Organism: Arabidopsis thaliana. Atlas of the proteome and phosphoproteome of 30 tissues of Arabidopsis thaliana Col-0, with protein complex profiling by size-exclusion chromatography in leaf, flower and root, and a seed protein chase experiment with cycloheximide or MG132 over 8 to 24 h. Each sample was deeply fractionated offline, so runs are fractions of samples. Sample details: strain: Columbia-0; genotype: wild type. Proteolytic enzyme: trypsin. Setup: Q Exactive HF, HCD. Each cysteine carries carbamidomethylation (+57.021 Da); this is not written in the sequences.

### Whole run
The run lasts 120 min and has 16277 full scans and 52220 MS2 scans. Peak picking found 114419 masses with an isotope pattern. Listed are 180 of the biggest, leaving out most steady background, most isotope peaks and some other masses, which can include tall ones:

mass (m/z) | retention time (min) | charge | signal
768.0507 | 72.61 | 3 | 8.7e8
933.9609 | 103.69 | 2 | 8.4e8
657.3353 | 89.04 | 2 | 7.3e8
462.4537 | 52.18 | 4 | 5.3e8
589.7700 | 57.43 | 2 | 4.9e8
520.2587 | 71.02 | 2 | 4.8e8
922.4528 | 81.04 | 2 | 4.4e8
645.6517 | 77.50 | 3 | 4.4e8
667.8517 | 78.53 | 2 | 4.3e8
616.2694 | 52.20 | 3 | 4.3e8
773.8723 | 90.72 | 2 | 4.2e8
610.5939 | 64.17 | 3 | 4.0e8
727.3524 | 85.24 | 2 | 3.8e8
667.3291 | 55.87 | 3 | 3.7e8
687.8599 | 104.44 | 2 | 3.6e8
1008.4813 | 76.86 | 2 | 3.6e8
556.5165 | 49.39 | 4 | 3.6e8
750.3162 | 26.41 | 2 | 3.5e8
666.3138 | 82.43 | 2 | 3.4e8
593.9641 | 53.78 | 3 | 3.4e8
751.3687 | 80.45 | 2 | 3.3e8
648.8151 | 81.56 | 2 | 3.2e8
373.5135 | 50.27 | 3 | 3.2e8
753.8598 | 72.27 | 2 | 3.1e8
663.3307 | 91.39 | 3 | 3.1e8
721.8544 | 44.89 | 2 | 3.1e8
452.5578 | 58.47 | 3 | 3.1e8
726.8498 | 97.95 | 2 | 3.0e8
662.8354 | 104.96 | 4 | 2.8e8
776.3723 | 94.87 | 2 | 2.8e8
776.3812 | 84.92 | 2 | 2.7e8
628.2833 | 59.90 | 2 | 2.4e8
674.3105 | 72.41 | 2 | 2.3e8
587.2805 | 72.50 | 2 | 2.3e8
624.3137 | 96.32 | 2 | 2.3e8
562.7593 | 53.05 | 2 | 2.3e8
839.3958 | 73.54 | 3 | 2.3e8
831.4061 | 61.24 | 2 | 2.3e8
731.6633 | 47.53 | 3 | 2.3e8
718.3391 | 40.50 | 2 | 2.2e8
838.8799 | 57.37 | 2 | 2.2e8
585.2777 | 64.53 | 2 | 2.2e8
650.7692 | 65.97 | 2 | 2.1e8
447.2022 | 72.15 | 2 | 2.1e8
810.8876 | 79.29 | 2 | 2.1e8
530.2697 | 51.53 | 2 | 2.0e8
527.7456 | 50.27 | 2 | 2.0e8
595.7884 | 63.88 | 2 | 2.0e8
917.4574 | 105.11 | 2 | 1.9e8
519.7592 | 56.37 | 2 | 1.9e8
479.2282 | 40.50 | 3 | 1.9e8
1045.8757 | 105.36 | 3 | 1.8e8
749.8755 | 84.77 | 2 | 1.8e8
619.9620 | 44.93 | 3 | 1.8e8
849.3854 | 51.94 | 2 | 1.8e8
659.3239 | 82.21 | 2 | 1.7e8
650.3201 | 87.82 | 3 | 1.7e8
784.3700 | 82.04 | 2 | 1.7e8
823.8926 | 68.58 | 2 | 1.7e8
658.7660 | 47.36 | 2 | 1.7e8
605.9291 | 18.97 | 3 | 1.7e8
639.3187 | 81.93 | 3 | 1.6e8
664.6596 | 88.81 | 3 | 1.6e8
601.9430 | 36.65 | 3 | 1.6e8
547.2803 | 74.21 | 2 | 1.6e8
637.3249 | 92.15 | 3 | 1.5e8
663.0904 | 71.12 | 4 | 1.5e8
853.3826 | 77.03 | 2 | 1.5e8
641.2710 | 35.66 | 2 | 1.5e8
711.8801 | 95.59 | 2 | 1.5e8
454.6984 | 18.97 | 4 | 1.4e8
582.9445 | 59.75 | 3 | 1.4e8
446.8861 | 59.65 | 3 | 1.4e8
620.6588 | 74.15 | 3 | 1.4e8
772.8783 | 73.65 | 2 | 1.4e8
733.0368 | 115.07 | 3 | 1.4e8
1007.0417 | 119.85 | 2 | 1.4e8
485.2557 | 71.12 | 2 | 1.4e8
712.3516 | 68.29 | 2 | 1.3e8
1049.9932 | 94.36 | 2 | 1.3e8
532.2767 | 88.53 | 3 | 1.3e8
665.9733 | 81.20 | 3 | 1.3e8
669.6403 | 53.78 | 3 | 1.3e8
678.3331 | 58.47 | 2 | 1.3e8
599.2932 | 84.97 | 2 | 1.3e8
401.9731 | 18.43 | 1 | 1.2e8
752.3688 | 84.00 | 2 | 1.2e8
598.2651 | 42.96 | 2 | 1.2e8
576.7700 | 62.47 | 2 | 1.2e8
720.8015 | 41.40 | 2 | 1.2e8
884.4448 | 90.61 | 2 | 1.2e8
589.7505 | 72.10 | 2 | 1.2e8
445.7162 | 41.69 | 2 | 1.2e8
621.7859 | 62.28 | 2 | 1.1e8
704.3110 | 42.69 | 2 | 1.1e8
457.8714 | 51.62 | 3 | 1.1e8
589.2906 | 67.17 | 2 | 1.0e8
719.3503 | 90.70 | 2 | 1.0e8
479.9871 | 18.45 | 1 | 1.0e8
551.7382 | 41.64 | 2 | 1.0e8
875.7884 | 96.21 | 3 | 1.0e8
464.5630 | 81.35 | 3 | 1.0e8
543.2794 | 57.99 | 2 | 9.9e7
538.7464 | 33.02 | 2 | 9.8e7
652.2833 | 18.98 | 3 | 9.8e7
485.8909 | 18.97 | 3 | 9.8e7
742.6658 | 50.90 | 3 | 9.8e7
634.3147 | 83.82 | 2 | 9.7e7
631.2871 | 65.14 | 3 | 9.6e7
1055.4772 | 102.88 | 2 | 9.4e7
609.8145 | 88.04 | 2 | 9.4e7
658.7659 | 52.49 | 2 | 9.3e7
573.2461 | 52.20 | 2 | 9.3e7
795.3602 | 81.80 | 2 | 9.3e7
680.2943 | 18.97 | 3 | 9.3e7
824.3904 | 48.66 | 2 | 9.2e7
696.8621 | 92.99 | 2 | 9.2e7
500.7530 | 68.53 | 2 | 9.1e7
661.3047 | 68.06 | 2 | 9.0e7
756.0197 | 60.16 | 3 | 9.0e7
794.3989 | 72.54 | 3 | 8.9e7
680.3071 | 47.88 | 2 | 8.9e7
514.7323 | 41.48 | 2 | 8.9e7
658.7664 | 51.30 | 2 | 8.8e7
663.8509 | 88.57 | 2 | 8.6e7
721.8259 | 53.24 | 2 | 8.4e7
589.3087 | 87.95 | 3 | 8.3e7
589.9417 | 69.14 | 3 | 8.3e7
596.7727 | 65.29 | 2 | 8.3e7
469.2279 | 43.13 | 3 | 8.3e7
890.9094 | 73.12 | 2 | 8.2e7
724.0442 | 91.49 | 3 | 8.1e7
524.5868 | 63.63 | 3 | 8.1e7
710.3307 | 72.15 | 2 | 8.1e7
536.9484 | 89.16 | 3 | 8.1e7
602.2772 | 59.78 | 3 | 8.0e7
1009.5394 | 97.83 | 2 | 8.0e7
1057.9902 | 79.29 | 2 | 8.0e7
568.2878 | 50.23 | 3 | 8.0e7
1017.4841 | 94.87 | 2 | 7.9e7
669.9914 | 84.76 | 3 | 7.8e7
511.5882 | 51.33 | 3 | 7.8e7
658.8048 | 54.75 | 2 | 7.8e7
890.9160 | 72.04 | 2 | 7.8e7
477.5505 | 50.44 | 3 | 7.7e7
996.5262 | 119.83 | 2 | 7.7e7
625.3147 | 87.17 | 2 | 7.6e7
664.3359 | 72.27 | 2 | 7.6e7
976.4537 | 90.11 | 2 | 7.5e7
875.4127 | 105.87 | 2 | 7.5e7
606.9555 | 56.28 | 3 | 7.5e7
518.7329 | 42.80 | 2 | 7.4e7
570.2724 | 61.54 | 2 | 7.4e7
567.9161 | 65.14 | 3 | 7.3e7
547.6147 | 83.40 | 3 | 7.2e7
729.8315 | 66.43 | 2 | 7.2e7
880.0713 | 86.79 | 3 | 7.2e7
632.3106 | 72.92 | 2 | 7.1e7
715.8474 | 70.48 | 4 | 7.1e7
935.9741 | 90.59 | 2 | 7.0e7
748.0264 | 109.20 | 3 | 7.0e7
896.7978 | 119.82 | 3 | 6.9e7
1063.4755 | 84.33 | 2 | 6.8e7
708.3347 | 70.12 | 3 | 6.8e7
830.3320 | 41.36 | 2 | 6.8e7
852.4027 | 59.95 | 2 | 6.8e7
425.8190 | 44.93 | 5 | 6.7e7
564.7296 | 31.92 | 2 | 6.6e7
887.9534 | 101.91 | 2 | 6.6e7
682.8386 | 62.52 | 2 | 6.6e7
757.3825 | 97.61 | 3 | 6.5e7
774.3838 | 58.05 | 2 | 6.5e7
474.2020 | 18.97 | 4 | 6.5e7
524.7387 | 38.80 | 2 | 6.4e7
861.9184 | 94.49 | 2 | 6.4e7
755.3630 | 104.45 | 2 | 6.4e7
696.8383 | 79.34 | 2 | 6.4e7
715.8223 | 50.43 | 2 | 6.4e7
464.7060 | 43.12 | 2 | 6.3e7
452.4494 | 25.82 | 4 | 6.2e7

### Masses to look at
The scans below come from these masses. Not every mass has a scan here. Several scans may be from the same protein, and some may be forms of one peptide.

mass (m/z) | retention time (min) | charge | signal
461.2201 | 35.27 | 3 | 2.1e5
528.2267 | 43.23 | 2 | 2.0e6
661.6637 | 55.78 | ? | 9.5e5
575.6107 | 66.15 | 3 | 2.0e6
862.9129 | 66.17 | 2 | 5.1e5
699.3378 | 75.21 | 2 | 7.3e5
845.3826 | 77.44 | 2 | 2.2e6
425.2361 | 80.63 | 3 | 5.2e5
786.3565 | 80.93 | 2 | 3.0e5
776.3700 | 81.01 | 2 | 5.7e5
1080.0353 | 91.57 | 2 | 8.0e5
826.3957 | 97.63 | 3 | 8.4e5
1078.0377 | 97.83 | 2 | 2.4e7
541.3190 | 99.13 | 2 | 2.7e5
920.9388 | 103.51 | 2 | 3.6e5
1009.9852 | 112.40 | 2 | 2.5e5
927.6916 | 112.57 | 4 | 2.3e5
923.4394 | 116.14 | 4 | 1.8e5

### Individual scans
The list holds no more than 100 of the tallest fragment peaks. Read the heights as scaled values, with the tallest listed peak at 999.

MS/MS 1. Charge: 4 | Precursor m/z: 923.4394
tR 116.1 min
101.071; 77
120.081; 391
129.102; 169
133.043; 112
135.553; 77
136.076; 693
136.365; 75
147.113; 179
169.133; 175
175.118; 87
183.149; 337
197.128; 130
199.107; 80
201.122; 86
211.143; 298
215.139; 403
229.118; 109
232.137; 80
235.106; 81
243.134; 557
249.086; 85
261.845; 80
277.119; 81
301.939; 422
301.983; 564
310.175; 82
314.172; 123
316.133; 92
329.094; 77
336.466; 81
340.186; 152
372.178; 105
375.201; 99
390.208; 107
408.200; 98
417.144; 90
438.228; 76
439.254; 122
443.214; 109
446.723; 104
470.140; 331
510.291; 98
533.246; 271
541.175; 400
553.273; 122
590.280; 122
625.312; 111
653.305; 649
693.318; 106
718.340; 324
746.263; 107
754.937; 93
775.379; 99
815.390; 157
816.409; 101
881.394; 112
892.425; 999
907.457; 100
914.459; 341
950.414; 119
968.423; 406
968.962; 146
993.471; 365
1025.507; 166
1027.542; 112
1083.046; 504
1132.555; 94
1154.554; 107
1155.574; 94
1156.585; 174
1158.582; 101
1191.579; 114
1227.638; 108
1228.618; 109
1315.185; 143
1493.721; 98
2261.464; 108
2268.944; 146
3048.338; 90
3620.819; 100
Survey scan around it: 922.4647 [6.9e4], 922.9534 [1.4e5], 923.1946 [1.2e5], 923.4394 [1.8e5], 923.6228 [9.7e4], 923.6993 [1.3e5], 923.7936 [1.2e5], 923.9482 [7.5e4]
ID: WTEHVPMSPLEGCPTVFQVICNLTPGYHQYK as its M+2 isotope (fairly high, 90%)
Source protein: hypothetical protein (AT9943_LOCUS730, A0A7G2DS93)
Peak annotations: y7 = 892.425, immonium Y = 136.076, b5 = 653.305, y18++ = 1083.046, b8 = 968.423, immonium F = 120.081, y8 = 993.471, b9++ = 533.246, y1 = 147.113, y1-H2O = 129.102, y17-H2O++ = 1025.507, internal PLE = 340.186, b8-H2O = 950.414, y20++ = 1191.579, b7 = 881.394, immonium C(cam) = 133.043, a5 = 625.312, y19-NH3++ = 1154.554, y7++ = 446.723, internal VFQ = 375.201, y12 = 1493.721, internal PMS = 316.133, y2 = 310.175, immonium Q = 101.071, y3 = 438.228

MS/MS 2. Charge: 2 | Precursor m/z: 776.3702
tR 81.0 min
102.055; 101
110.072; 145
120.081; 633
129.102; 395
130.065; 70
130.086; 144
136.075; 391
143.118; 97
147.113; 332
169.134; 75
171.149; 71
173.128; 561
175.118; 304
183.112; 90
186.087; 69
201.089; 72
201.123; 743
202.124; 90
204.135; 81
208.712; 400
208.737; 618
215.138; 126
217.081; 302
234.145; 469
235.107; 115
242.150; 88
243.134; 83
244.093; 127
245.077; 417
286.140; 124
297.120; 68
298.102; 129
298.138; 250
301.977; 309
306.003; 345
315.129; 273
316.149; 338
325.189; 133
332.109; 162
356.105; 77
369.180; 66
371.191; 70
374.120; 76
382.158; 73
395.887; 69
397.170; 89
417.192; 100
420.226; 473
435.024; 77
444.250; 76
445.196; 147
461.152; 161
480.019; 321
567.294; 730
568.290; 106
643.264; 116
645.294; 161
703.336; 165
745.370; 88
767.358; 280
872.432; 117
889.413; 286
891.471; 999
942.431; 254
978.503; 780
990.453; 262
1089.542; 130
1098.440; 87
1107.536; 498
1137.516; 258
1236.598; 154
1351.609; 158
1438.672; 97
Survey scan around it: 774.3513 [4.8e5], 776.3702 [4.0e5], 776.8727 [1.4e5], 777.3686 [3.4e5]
ID: LSDEESPNIFWSK (high, 99%)
Source protein: Helicase protein MOM1 (MOM1, Q9M658)
Peak annotations: y7 = 891.471, y8 = 978.503, b2 = 201.123, y4 = 567.294, immonium F = 120.081, a2 = 173.128, y9 = 1107.536, y3 = 420.226, y2 = 234.145, internal DE = 245.077, y1-H2O = 129.102, b3 = 316.149, y1 = 147.113, internal ES = 217.081, prec-H2O++ = 767.358, b3-H2O = 298.138, internal SDE = 332.109, internal SDEE = 461.152, y11 = 1351.609, y10 = 1236.598, b4 = 445.196, y1-NH3 = 130.086, internal PNI = 325.189, y9-H2O = 1089.542, b6-H2O = 643.264, immonium E = 102.055, y12 = 1438.672, b2-H2O = 183.112, b2 13C = 202.124, internal PNIFWS = 745.370, internal DEE = 374.120

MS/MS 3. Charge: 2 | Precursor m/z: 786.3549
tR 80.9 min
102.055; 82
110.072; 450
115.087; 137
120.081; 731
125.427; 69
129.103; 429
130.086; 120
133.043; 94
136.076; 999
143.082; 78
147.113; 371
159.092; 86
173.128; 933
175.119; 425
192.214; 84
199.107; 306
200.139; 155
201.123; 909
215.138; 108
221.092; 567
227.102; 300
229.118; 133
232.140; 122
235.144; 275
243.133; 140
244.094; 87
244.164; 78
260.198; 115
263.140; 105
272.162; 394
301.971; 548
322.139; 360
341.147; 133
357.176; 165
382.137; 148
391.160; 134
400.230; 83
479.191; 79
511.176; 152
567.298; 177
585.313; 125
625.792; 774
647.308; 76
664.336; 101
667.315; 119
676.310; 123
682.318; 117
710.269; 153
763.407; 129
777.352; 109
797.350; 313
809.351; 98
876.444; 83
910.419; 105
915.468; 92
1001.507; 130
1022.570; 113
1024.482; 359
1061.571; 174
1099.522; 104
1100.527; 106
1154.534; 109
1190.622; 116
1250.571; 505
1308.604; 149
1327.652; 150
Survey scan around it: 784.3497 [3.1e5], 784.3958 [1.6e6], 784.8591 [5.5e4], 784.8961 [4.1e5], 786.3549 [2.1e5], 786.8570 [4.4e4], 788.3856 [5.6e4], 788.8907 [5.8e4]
ID: YGTPENLDDFCLK (high, 99%)
Source protein: hypothetical protein (AT9943_LOCUS730, A0A7G2DS93)
Peak annotations: immonium Y = 136.076, y10++ = 625.792, immonium F = 120.081, b2 = 221.092, y10 = 1250.571, y1-H2O = 129.103, y1 = 147.113, b3 = 322.139, y8 = 1024.482, y6 = 797.350, y4 = 567.298, internal ENL = 357.176, internal PEN = 341.147, y11++ = 676.310, y1-NH3 = 130.086, y11-H2O++ = 667.315, y5 = 682.318, y2 = 260.198, prec-H2O++ = 777.352, y7 = 910.419, immonium C(cam) = 133.043, immonium E = 102.055

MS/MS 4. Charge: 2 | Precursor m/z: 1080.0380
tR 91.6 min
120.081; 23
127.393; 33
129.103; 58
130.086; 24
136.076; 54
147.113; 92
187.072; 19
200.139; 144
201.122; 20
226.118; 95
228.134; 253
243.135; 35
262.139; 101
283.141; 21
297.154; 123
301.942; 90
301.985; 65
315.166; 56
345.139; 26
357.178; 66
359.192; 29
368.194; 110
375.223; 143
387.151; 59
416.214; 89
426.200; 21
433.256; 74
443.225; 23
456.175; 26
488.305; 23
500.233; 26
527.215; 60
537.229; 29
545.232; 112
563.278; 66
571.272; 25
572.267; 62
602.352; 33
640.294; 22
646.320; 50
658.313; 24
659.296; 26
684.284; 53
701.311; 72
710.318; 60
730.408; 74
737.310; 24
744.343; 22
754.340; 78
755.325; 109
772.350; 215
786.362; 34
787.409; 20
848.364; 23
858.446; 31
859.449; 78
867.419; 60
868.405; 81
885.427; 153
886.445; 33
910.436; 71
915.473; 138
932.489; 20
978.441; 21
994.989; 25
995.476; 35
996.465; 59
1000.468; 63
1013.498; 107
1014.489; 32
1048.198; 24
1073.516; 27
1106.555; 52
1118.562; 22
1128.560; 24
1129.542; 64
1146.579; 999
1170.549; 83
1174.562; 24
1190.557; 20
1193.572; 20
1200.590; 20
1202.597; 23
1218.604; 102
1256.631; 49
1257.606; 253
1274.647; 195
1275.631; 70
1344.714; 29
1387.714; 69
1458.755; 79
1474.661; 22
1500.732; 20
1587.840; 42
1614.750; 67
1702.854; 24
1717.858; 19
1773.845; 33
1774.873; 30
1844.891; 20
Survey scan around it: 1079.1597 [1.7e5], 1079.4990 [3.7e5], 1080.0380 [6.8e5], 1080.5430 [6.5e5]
ID: NLSAGEEALQPW[Trp->Kynurenin]EQNILDK (fairly high, 90%)
Source protein: Tocopherol O-methyltransferase, chloroplastic (VTE4, Q9ZSK1)
Peak annotations: y9 = 1146.579, b2 = 228.134, y10-NH3 = 1257.606, b8 = 772.350, y10 = 1274.647, b9 = 885.427, a2 = 200.139, y3 = 375.223, b3-H2O = 297.154, internal QPW[Trp->Kynurenin]E = 545.232, b4-H2O = 368.194, b8-NH3 = 755.325, b10 = 1013.498, y2 = 262.139, internal QP = 226.118, y1 = 147.113, b9-NH3 = 868.405, y12 = 1458.755, b8-H2O = 754.340, y7 = 859.449, y6 = 730.408, b7 = 701.311, y11 = 1387.714, y9-NH3 = 1129.542, b6 = 572.267, b9-H2O = 867.419, b10-NH3 = 996.465, internal AGEE = 387.151, y1-H2O = 129.103, b3 = 315.166, b7-NH3 = 684.284, y10-H2O = 1256.631, b10-H2O = 995.476, y5 = 602.352, y15 = 1773.845, y18-NH3++ = 1014.489, internal SAGE = 345.139, y1-NH3 = 130.086, y9-H2O = 1128.560, b5 = 443.225, y4 = 488.305, b5-NH3 = 426.200, internal LS = 201.122, y16 = 1844.891, internal GE = 187.072

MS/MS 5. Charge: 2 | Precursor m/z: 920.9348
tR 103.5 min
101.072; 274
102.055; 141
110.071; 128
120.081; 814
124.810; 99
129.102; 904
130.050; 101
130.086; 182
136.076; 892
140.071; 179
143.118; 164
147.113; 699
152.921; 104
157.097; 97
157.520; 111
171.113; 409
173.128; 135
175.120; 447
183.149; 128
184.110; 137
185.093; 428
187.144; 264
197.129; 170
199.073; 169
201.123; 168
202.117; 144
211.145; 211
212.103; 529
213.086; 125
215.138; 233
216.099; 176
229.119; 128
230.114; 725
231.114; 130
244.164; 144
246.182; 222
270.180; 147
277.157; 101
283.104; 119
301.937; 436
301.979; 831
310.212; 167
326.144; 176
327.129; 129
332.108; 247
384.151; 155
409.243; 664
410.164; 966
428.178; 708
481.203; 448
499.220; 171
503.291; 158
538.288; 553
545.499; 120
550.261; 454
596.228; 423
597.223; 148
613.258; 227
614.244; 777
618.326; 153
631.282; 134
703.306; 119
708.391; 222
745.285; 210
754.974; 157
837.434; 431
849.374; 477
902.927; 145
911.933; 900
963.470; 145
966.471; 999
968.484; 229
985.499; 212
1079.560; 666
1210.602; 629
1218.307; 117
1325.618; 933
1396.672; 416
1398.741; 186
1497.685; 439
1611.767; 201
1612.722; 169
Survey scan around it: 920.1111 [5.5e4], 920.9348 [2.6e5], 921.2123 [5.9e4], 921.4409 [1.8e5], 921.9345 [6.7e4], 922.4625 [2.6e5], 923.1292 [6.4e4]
ID: QTNTADMLEEAVEYVK (high, 99%)
Source protein: Transcription factor bHLH80 (BHLH80, Q9C8P8) (or a close relative)
Peak annotations: y8 = 966.471, y11 = 1325.618, y1-H2O = 129.102, prec-H2O++ = 911.933, immonium Y = 136.076, b6-NH3 = 614.244, b2 = 230.114, b4-NH3 = 428.178, y1 = 147.113, y9 = 1079.560, y3 = 409.243, y10 = 1210.602, y4 = 538.288, b2-H2O = 212.103, y13 = 1497.685, y7 = 837.434, y12 = 1396.672, internal AV = 171.113, a1 = 101.072, b6-H2O = 613.258, y2 = 246.182, y6 = 708.391, b7-NH3 = 745.285, y14 = 1611.767, y1-NH3 = 130.086, internal TN = 216.099, b3-H2O = 326.144, b5-NH3 = 499.220, internal VE-CO = 201.123, internal AV-CO = 143.118, a2 = 202.117, immonium E = 102.055, b3-NH3 = 327.129, internal VE = 229.119, b2-NH3 = 213.086

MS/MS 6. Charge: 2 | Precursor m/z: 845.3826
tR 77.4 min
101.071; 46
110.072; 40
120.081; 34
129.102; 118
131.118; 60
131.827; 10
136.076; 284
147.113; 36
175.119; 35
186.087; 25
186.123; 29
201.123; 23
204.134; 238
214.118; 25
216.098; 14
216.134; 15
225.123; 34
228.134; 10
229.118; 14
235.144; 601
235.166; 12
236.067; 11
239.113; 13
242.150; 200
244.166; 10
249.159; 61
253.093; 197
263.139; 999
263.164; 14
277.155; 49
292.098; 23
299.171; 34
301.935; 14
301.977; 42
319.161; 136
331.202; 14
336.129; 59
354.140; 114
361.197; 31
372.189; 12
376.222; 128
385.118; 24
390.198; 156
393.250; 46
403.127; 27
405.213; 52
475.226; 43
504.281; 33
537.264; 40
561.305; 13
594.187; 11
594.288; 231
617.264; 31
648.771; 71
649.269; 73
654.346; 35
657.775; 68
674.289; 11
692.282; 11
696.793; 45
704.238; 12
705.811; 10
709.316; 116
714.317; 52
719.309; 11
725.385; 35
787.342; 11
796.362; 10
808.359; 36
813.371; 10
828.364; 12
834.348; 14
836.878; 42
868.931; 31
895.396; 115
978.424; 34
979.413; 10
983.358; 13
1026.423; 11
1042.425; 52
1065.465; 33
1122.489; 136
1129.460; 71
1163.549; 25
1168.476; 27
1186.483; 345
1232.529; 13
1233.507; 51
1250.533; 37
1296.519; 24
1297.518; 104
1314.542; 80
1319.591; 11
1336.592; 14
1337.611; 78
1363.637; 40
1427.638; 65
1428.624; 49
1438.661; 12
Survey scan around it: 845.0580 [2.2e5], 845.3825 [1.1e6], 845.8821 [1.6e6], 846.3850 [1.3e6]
ID: VYIQGSM[Oxidation]WDGFADGK (high, 99%)
Source protein: hypothetical protein (AT9943_LOCUS730, A0A7G2DS93)
Peak annotations: b2 = 263.139, a2 = 235.144, y11 = 1186.483, immonium Y = 136.076, y2 = 204.134, y6 = 594.288, internal IQ = 242.150, y4 = 390.198, y3 = 319.161, y11-CH4SO = 1122.489, b3 = 376.222, y1-H2O = 129.102, y7 = 709.316, y8 = 895.396, y12-NH3 = 1297.518, y12 = 1314.542, y12-H2O++ 13C = 649.269, y10 = 1129.460, y12-H2O++ = 648.771, y12++ = 657.775, y13 = 1427.638, internal YI-CO = 249.159, y9 = 1042.425, internal YIQ = 405.213, y13++ = 714.317, internal YI = 277.155, immonium Q = 101.071, y5 = 537.264, y1 = 147.113, internal IQG = 299.171, immonium F = 120.081, y10-CH4SO = 1065.465, b4 = 504.281, y2-H2O = 186.123, y11-H2O = 1168.476, internal QG = 186.087, y12-H2O = 1296.519, internal GSM[Oxidation] = 292.098, b5 = 561.305, y4-H2O = 372.189, y7-NH3 = 692.282, y14-NH3++ = 787.342

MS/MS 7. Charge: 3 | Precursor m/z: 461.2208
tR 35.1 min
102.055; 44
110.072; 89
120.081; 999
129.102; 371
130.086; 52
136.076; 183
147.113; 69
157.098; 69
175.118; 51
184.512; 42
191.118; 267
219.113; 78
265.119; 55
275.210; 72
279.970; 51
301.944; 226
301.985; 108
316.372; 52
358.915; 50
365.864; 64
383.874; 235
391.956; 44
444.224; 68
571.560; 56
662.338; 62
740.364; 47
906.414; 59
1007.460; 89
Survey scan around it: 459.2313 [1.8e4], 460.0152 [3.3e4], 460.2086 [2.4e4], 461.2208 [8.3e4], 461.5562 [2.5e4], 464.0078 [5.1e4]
ID: FAGVTDEEEEKK (high, 99%)
Source protein: Tocopherol O-methyltransferase, chloroplastic (VTE4, Q9ZSK1)
Peak annotations: immonium F = 120.081, y1-H2O = 129.102, a2 = 191.118, y8 = 1007.460, b2 = 219.113, y2 = 275.210, internal GV = 157.098, y1 = 147.113, y5 = 662.338, y7 = 906.414, y1-NH3 = 130.086, immonium E = 102.055

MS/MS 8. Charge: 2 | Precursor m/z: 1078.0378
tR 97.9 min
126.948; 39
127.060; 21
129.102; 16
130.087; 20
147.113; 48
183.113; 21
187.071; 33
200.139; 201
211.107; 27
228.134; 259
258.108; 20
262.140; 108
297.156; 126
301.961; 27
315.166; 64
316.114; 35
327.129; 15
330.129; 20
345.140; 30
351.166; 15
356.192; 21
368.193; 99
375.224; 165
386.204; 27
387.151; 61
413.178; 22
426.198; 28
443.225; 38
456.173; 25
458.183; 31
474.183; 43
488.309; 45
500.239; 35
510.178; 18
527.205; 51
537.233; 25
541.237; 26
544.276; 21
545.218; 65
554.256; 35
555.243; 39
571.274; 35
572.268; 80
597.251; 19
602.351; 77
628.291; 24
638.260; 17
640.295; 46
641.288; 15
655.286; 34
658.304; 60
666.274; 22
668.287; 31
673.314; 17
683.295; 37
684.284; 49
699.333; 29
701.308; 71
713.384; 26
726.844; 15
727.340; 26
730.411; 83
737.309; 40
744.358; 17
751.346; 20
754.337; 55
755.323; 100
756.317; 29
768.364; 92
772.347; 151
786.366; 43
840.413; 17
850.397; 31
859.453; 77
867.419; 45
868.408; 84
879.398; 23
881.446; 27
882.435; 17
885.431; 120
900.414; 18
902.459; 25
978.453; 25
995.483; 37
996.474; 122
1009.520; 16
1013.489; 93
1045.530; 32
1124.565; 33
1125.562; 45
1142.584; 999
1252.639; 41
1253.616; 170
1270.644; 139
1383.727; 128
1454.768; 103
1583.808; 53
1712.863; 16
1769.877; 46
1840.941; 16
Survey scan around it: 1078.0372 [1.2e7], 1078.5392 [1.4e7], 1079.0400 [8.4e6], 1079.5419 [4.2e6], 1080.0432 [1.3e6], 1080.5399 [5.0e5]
Relative to scan 4, this peptide measures about 4.00 Da lighter. The peaks in common include scan 4's b10, y1, y2, y3, y4, y5, y6 and y7. Moved by the same mass: scan 4's y9 to 1142.584, y10 to 1270.644, y11 to 1383.727, y12 to 1454.768, y15 to 1769.877.
ID: NLSAGEEALQPWEQNILDK (high, 99%)
Source protein: Tocopherol O-methyltransferase, chloroplastic (VTE4, Q9ZSK1)
Peak annotations: y9 = 1142.584, b2 = 228.134, a2 = 200.139, y10-NH3 = 1253.616, y3 = 375.224, b8 = 772.347, y10 = 1270.644, y11 = 1383.727, b3-H2O = 297.156, b9 = 885.431, y2 = 262.140, y12 = 1454.768, b8-NH3 = 755.323, b4-H2O = 368.193, b10 = 1013.489, internal PWEQNI = 768.364, b9-NH3 = 868.408, y6 = 730.411, b6 = 572.268, y7 = 859.453, y5 = 602.351, b7 = 701.308, b3 = 315.166, internal AGEE = 387.151, b8-H2O = 754.337, y13 = 1583.808, b7-NH3 = 684.284, y1 = 147.113, y15 = 1769.877, y9-NH3 = 1125.562, y4 = 488.309, b9-H2O = 867.419, y10-H2O = 1252.639, b6-NH3 = 555.243, b5 = 443.225, b10-H2O = 995.483, b7-H2O = 683.295, b6-H2O = 554.256, internal GEE = 316.114, internal PWEQN = 655.286, internal GE = 187.071, y9-H2O = 1124.565, y8 = 1045.530, internal SAGE = 345.140, b5-NH3 = 426.198, b2-NH3 = 211.107, b4 = 386.204, internal QPWE = 541.237, y6-NH3 = 713.384, internal QNI = 356.192, a6 = 544.276, y1-NH3 = 130.087, internal EQ = 258.108, internal EEA = 330.129, a8 = 744.358, a7 = 673.314, y1-H2O = 129.102, y14 = 1712.863

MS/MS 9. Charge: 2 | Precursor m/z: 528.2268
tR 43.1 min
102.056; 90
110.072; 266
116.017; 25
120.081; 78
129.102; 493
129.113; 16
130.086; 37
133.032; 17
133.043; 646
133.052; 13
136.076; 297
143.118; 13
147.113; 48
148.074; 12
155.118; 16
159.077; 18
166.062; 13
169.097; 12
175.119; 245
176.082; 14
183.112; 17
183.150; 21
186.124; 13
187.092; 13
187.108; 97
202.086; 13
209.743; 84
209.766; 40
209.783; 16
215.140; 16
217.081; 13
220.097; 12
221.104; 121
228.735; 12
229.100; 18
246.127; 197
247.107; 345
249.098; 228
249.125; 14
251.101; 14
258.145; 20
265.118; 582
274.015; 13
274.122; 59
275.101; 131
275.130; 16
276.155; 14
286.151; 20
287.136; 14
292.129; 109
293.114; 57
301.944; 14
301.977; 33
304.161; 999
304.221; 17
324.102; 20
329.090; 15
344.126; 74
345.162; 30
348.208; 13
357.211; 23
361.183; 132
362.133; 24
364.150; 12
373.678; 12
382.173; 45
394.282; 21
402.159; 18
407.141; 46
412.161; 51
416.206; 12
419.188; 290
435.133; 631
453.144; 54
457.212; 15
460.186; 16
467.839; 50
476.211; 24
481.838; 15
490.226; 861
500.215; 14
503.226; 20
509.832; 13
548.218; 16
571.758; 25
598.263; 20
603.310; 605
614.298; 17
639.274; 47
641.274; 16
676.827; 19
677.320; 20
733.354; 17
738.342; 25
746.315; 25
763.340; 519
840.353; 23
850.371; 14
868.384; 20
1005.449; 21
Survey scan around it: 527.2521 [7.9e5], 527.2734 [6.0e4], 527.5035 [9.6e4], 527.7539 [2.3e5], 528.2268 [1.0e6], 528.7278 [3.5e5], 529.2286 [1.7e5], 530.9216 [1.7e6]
ID: EYCLADER (high, 99%)
Source protein: Protein kinase domain-containing protein (AXX17_At5g16450, A0A178UAA2)
Peak annotations: y2 = 304.161, y4 = 490.226, immonium C(cam) = 133.043, b3-H2O = 435.133, y5 = 603.310, a2 = 265.118, y6 = 763.340, immonium Y = 136.076, y3 = 419.188, y1 = 175.119, internal CL-CO = 246.127, b2-H2O = 275.101, a1 = 102.056, internal CL = 274.122, b2 = 293.114, b3 = 453.144, y6++ = 382.173, internal CLA = 345.162, y6-NH3 = 746.315, internal YC = 324.102, y2-H2O = 286.151, y3-NH3 = 402.159, b4-H2O = 548.218, immonium R = 129.113, internal CLAD = 460.186, y2-NH3 = 287.136

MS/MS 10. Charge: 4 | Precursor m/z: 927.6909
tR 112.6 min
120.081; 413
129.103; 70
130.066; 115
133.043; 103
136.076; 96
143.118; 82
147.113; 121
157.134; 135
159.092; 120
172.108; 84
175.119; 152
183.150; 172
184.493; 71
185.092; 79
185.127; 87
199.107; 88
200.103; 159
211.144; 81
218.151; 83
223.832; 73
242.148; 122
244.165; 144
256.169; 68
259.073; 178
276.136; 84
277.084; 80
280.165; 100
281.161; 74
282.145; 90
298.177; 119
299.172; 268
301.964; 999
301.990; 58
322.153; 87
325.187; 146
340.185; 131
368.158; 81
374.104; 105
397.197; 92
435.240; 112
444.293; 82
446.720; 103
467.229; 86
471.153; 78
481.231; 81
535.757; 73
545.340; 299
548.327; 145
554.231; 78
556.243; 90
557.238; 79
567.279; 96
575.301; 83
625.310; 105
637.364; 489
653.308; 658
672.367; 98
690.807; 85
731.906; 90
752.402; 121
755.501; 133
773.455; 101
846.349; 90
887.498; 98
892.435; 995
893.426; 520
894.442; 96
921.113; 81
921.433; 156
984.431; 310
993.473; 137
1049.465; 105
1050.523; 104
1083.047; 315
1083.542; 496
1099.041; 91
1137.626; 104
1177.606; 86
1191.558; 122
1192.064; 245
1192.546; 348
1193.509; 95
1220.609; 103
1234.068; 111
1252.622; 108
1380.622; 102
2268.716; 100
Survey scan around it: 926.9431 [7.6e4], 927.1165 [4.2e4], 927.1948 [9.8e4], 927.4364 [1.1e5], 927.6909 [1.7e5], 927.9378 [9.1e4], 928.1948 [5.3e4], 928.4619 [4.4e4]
ID: WTEHVPM[Oxidation]SPLEGCPTVFQVICNLTPGYHQYK as its M+3 isotope (medium, 75%); WTEHVPM[Oxidation]SPLEGCPTVFQ[Deamidated]VICNLTPGYHQYK as its M+2 isotope (very low, 15%); something else (very low, 10%)
Either deamidation, or the instrument picked a heavier isotope.
Source protein: hypothetical protein (AT9943_LOCUS730, A0A7G2DS93)
Peak annotations (first sequence): y7 = 892.435, b5 = 653.308, y18++ 13C = 1083.542, immonium F = 120.081, y18++ = 1083.047, b8 = 984.431, y20++ 13C = 1192.064, y8 = 993.473, internal PLE = 340.185, y20++ = 1191.558, y1 = 147.113, immonium W = 159.092, internal SPL = 298.177, b21-H2O++ = 1234.068, a5 = 625.310, y10 = 1220.609, immonium C(cam) = 133.043, y7++ = 446.720, b12 = 1380.622, internal SPL-H2O = 280.165, internal PTVFQV = 672.367, immonium Y = 136.076, b12++ = 690.807, y4 = 575.301, internal TEH = 368.158, internal PLEGC = 557.238, b4 = 554.231, y1-H2O = 129.103

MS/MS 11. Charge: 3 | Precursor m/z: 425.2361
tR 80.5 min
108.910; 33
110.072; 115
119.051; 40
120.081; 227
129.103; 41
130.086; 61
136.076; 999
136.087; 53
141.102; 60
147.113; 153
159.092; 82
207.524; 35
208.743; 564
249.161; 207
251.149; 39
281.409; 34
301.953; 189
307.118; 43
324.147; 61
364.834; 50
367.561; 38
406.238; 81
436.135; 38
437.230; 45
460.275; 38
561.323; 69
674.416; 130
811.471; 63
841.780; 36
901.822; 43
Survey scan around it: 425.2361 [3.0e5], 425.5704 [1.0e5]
ID: YLWHLTELAK (high, 99%)
Source protein: hypothetical protein (AT9943_LOCUS20426, A0A7G2FBA6)
Peak annotations: immonium Y = 136.076, a2 = 249.161, y1 = 147.113, y6 = 674.416, immonium H = 110.072, immonium W = 159.092, y7++ = 406.238, y5 = 561.323, y7 = 811.471, y1-NH3 = 130.086, internal WH = 324.147, internal LWH = 437.230, y1-H2O = 129.103, internal HL = 251.149, y4 = 460.275

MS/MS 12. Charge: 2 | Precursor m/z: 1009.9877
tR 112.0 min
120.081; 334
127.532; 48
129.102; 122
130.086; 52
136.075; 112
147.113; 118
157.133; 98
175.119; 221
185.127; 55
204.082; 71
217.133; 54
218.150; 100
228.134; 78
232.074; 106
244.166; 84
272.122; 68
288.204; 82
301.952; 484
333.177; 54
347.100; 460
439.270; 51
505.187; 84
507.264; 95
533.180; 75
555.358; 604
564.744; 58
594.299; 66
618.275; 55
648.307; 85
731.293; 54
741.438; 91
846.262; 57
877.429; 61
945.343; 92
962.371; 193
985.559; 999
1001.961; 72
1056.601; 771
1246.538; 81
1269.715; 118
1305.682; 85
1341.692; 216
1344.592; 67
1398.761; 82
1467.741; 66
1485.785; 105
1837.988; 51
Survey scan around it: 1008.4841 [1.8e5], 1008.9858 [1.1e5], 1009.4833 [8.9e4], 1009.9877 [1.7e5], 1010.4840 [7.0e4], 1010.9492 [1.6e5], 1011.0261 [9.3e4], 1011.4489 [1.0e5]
ID: CADWSENVAPFWPAVIR as its M+1 isotope (high, 99%)
Source protein: Tocopherol O-methyltransferase, chloroplastic (VTE4, Q9ZSK1)
Peak annotations: y8 = 985.559, y9 = 1056.601, y5 = 555.358, b3 = 347.100, immonium F = 120.081, y1 = 175.119, b8 = 962.371, y11 = 1269.715, b2 = 232.074, y13 = 1485.785, b8-NH3 = 945.343, y6 = 741.438, a4 = 505.187, y2 = 288.204, y12 = 1398.761, b4 = 533.180, a2 = 204.082, b7-NH3 = 846.262

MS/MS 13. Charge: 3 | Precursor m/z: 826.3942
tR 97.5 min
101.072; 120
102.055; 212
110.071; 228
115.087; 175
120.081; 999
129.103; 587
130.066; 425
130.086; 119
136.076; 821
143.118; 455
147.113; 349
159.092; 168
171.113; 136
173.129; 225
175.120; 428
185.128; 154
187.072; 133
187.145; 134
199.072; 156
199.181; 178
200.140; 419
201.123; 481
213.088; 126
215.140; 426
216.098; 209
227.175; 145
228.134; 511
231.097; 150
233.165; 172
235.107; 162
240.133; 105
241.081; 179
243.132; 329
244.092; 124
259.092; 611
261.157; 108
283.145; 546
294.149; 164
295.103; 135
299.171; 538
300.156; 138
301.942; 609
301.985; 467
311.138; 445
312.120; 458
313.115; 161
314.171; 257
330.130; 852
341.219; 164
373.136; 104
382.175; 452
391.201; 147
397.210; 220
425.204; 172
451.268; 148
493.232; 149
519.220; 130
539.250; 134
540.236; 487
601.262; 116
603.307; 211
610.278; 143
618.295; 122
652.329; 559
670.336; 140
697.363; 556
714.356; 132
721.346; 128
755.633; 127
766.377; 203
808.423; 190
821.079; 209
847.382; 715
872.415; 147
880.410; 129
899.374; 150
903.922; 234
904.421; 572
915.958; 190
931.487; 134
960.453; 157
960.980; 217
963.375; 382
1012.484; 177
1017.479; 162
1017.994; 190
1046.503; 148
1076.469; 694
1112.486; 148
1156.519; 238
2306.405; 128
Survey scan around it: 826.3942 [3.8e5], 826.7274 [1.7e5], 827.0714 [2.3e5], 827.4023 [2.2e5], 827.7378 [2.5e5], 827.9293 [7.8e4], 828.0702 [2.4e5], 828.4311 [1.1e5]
ID: EEALNLLGAENFVISSDHDQM[Oxidation]K as its M+1 isotope (fairly high, 90%)
Source protein: Probable cinnamyl alcohol dehydrogenase 1 (CAD1, Q9CAI3)
Peak annotations: immonium F = 120.081, b3 = 330.130, y15++ = 847.382, y9 = 1076.469, b2 = 259.092, y1-H2O = 129.103, y16++ 13C = 904.421, b6-H2O = 652.329, internal ALN = 299.171, b5-NH3 = 540.236, b3-H2O = 312.120, y8 = 963.375, y1 = 147.113, internal EAL = 314.171, b21-H2O++ = 1156.519, y16++ = 903.922, immonium H = 110.071, a1 = 102.055, b2-H2O = 241.081, b4-H2O = 425.204, y2 = 294.149, internal LNL = 341.219, y18++ = 1017.479, y17++ = 960.453, a2 = 231.097, b6 = 670.336, b5-H2O = 539.250, y4-H2O = 519.220, immonium Q = 101.072, y1-NH3 = 130.086

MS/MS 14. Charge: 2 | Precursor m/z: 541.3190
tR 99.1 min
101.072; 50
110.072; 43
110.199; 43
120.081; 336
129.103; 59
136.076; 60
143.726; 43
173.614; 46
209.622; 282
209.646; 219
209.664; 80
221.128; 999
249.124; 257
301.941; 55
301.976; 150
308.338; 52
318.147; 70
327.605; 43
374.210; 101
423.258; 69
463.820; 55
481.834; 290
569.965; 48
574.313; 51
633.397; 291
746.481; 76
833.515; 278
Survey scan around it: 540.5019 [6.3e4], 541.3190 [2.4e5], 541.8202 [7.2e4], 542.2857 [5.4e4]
ID: unknown

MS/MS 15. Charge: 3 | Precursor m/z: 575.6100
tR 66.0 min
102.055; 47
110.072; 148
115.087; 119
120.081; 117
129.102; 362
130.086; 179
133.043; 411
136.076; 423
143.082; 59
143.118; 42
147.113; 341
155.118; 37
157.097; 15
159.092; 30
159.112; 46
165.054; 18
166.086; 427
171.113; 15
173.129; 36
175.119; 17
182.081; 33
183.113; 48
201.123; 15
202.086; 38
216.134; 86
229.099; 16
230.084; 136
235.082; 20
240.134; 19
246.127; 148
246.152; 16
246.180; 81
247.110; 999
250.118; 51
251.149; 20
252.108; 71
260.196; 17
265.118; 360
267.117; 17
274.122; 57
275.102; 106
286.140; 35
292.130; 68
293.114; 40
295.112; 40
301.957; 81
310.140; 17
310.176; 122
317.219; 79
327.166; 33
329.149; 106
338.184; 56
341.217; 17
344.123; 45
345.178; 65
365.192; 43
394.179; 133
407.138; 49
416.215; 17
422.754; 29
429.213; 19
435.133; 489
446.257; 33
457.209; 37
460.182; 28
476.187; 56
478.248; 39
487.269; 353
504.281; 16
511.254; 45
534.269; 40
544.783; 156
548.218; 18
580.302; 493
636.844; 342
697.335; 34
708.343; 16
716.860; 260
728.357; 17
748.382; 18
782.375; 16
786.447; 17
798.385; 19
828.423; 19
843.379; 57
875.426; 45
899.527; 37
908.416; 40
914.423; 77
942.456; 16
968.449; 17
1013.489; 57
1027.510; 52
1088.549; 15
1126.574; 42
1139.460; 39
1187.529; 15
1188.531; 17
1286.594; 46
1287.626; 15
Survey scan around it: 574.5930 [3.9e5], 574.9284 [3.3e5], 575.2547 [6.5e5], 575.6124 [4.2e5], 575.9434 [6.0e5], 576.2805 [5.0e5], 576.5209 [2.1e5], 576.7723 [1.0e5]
Compared with scan 9, the neutral mass is about 669.37 Da heavier. Shared peaks include that scan's b2. Moved by the same mass, divided by the ion's charge: that scan's y3 to 1088.549 (y9 here), y6++ to 716.860 (y12++ here).
ID: EYCLADERLEEAVK (high, 99%)
Source protein: Protein kinase domain-containing protein (AXX17_At5g16450, A0A178UAA2)
Peak annotations: y10++ = 580.302, b3-H2O = 435.133, immonium Y = 136.076, immonium C(cam) = 133.043, y1-H2O = 129.102, a2 = 265.118, y8++ = 487.269, y11++ = 636.844, y1 = 147.113, y12++ = 716.860, y1-NH3 = 130.086, y9++ = 544.783, internal CL-CO = 246.127, b2-H2O = 275.102, y2 = 246.180, y3 = 317.219, internal CL = 274.122, a1 = 102.055, y3++ = 159.112, internal AV-CO = 143.118, b2 = 293.114, y4 = 446.257, y7++ = 422.754, y13++ = 798.385, b4-H2O = 548.218, y12-NH3++ = 708.343, internal AV = 171.113, y9 = 1088.549

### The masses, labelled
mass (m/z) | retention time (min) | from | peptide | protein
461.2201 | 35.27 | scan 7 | FAGVTDEEEEKK | VTE4
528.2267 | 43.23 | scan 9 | EYCLADER | Protein kinase domain-containing protein (A0A178UAA2)
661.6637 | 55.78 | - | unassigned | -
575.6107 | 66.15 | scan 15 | EYCLADERLEEAVK | Protein kinase domain-containing protein (A0A178UAA2)
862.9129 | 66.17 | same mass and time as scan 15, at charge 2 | EYCLADERLEEAVK | Protein kinase domain-containing protein (A0A178UAA2)
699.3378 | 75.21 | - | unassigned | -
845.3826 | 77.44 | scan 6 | VYIQGSM[Oxidation]WDGFADGK | hypothetical protein (A0A7G2DS93)
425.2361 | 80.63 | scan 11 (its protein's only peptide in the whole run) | YLWHLTELAK | hypothetical protein (A0A7G2FBA6) (rests on one peptide)
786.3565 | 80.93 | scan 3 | YGTPENLDDFCLK | hypothetical protein (A0A7G2DS93)
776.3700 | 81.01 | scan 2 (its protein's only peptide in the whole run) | LSDEESPNIFWSK | MOM1 (rests on one peptide)
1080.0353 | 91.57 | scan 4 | NLSAGEEALQPW[Trp->Kynurenin]EQNILDK | VTE4
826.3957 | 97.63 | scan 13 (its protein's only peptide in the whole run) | EEALNLLGAENFVISSDHDQM[Oxidation]K as its M+1 isotope | CAD1 (rests on one peptide)
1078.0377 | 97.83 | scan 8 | NLSAGEEALQPWEQNILDK | VTE4
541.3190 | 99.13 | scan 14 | unassigned | -
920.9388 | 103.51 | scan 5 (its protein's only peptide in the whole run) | QTNTADMLEEAVEYVK | BHLH80 (or a close relative) (rests on one peptide)
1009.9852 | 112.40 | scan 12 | CADWSENVAPFWPAVIR as its M+1 isotope | VTE4
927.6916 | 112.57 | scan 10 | WTEHVPM[Oxidation]SPLEGCPTVFQVICNLTPGYHQYK as its M+3 isotope (uncertain) | hypothetical protein (A0A7G2DS93)
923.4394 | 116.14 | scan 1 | WTEHVPMSPLEGCPTVFQVICNLTPGYHQYK as its M+2 isotope | hypothetical protein (A0A7G2DS93)

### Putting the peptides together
- Scans 1, 3, 6 and 10: 3 peptides of hypothetical protein (AT9943_LOCUS730, A0A7G2DS93). These scans cover residues 43-73, 981-995 and 1087-1099 of its 1419 residues.
- Scans 4, 7, 8 and 12: 3 peptides of Tocopherol O-methyltransferase, chloroplastic (VTE4, Q9ZSK1). These scans cover residues 115-126, 236-254 and 284-300 of its 348 residues.
- Scans 9 and 15: 2 peptides of Protein kinase domain-containing protein (AXX17_At5g16450, A0A178UAA2). These scans cover residues 415-428 of its 468 residues.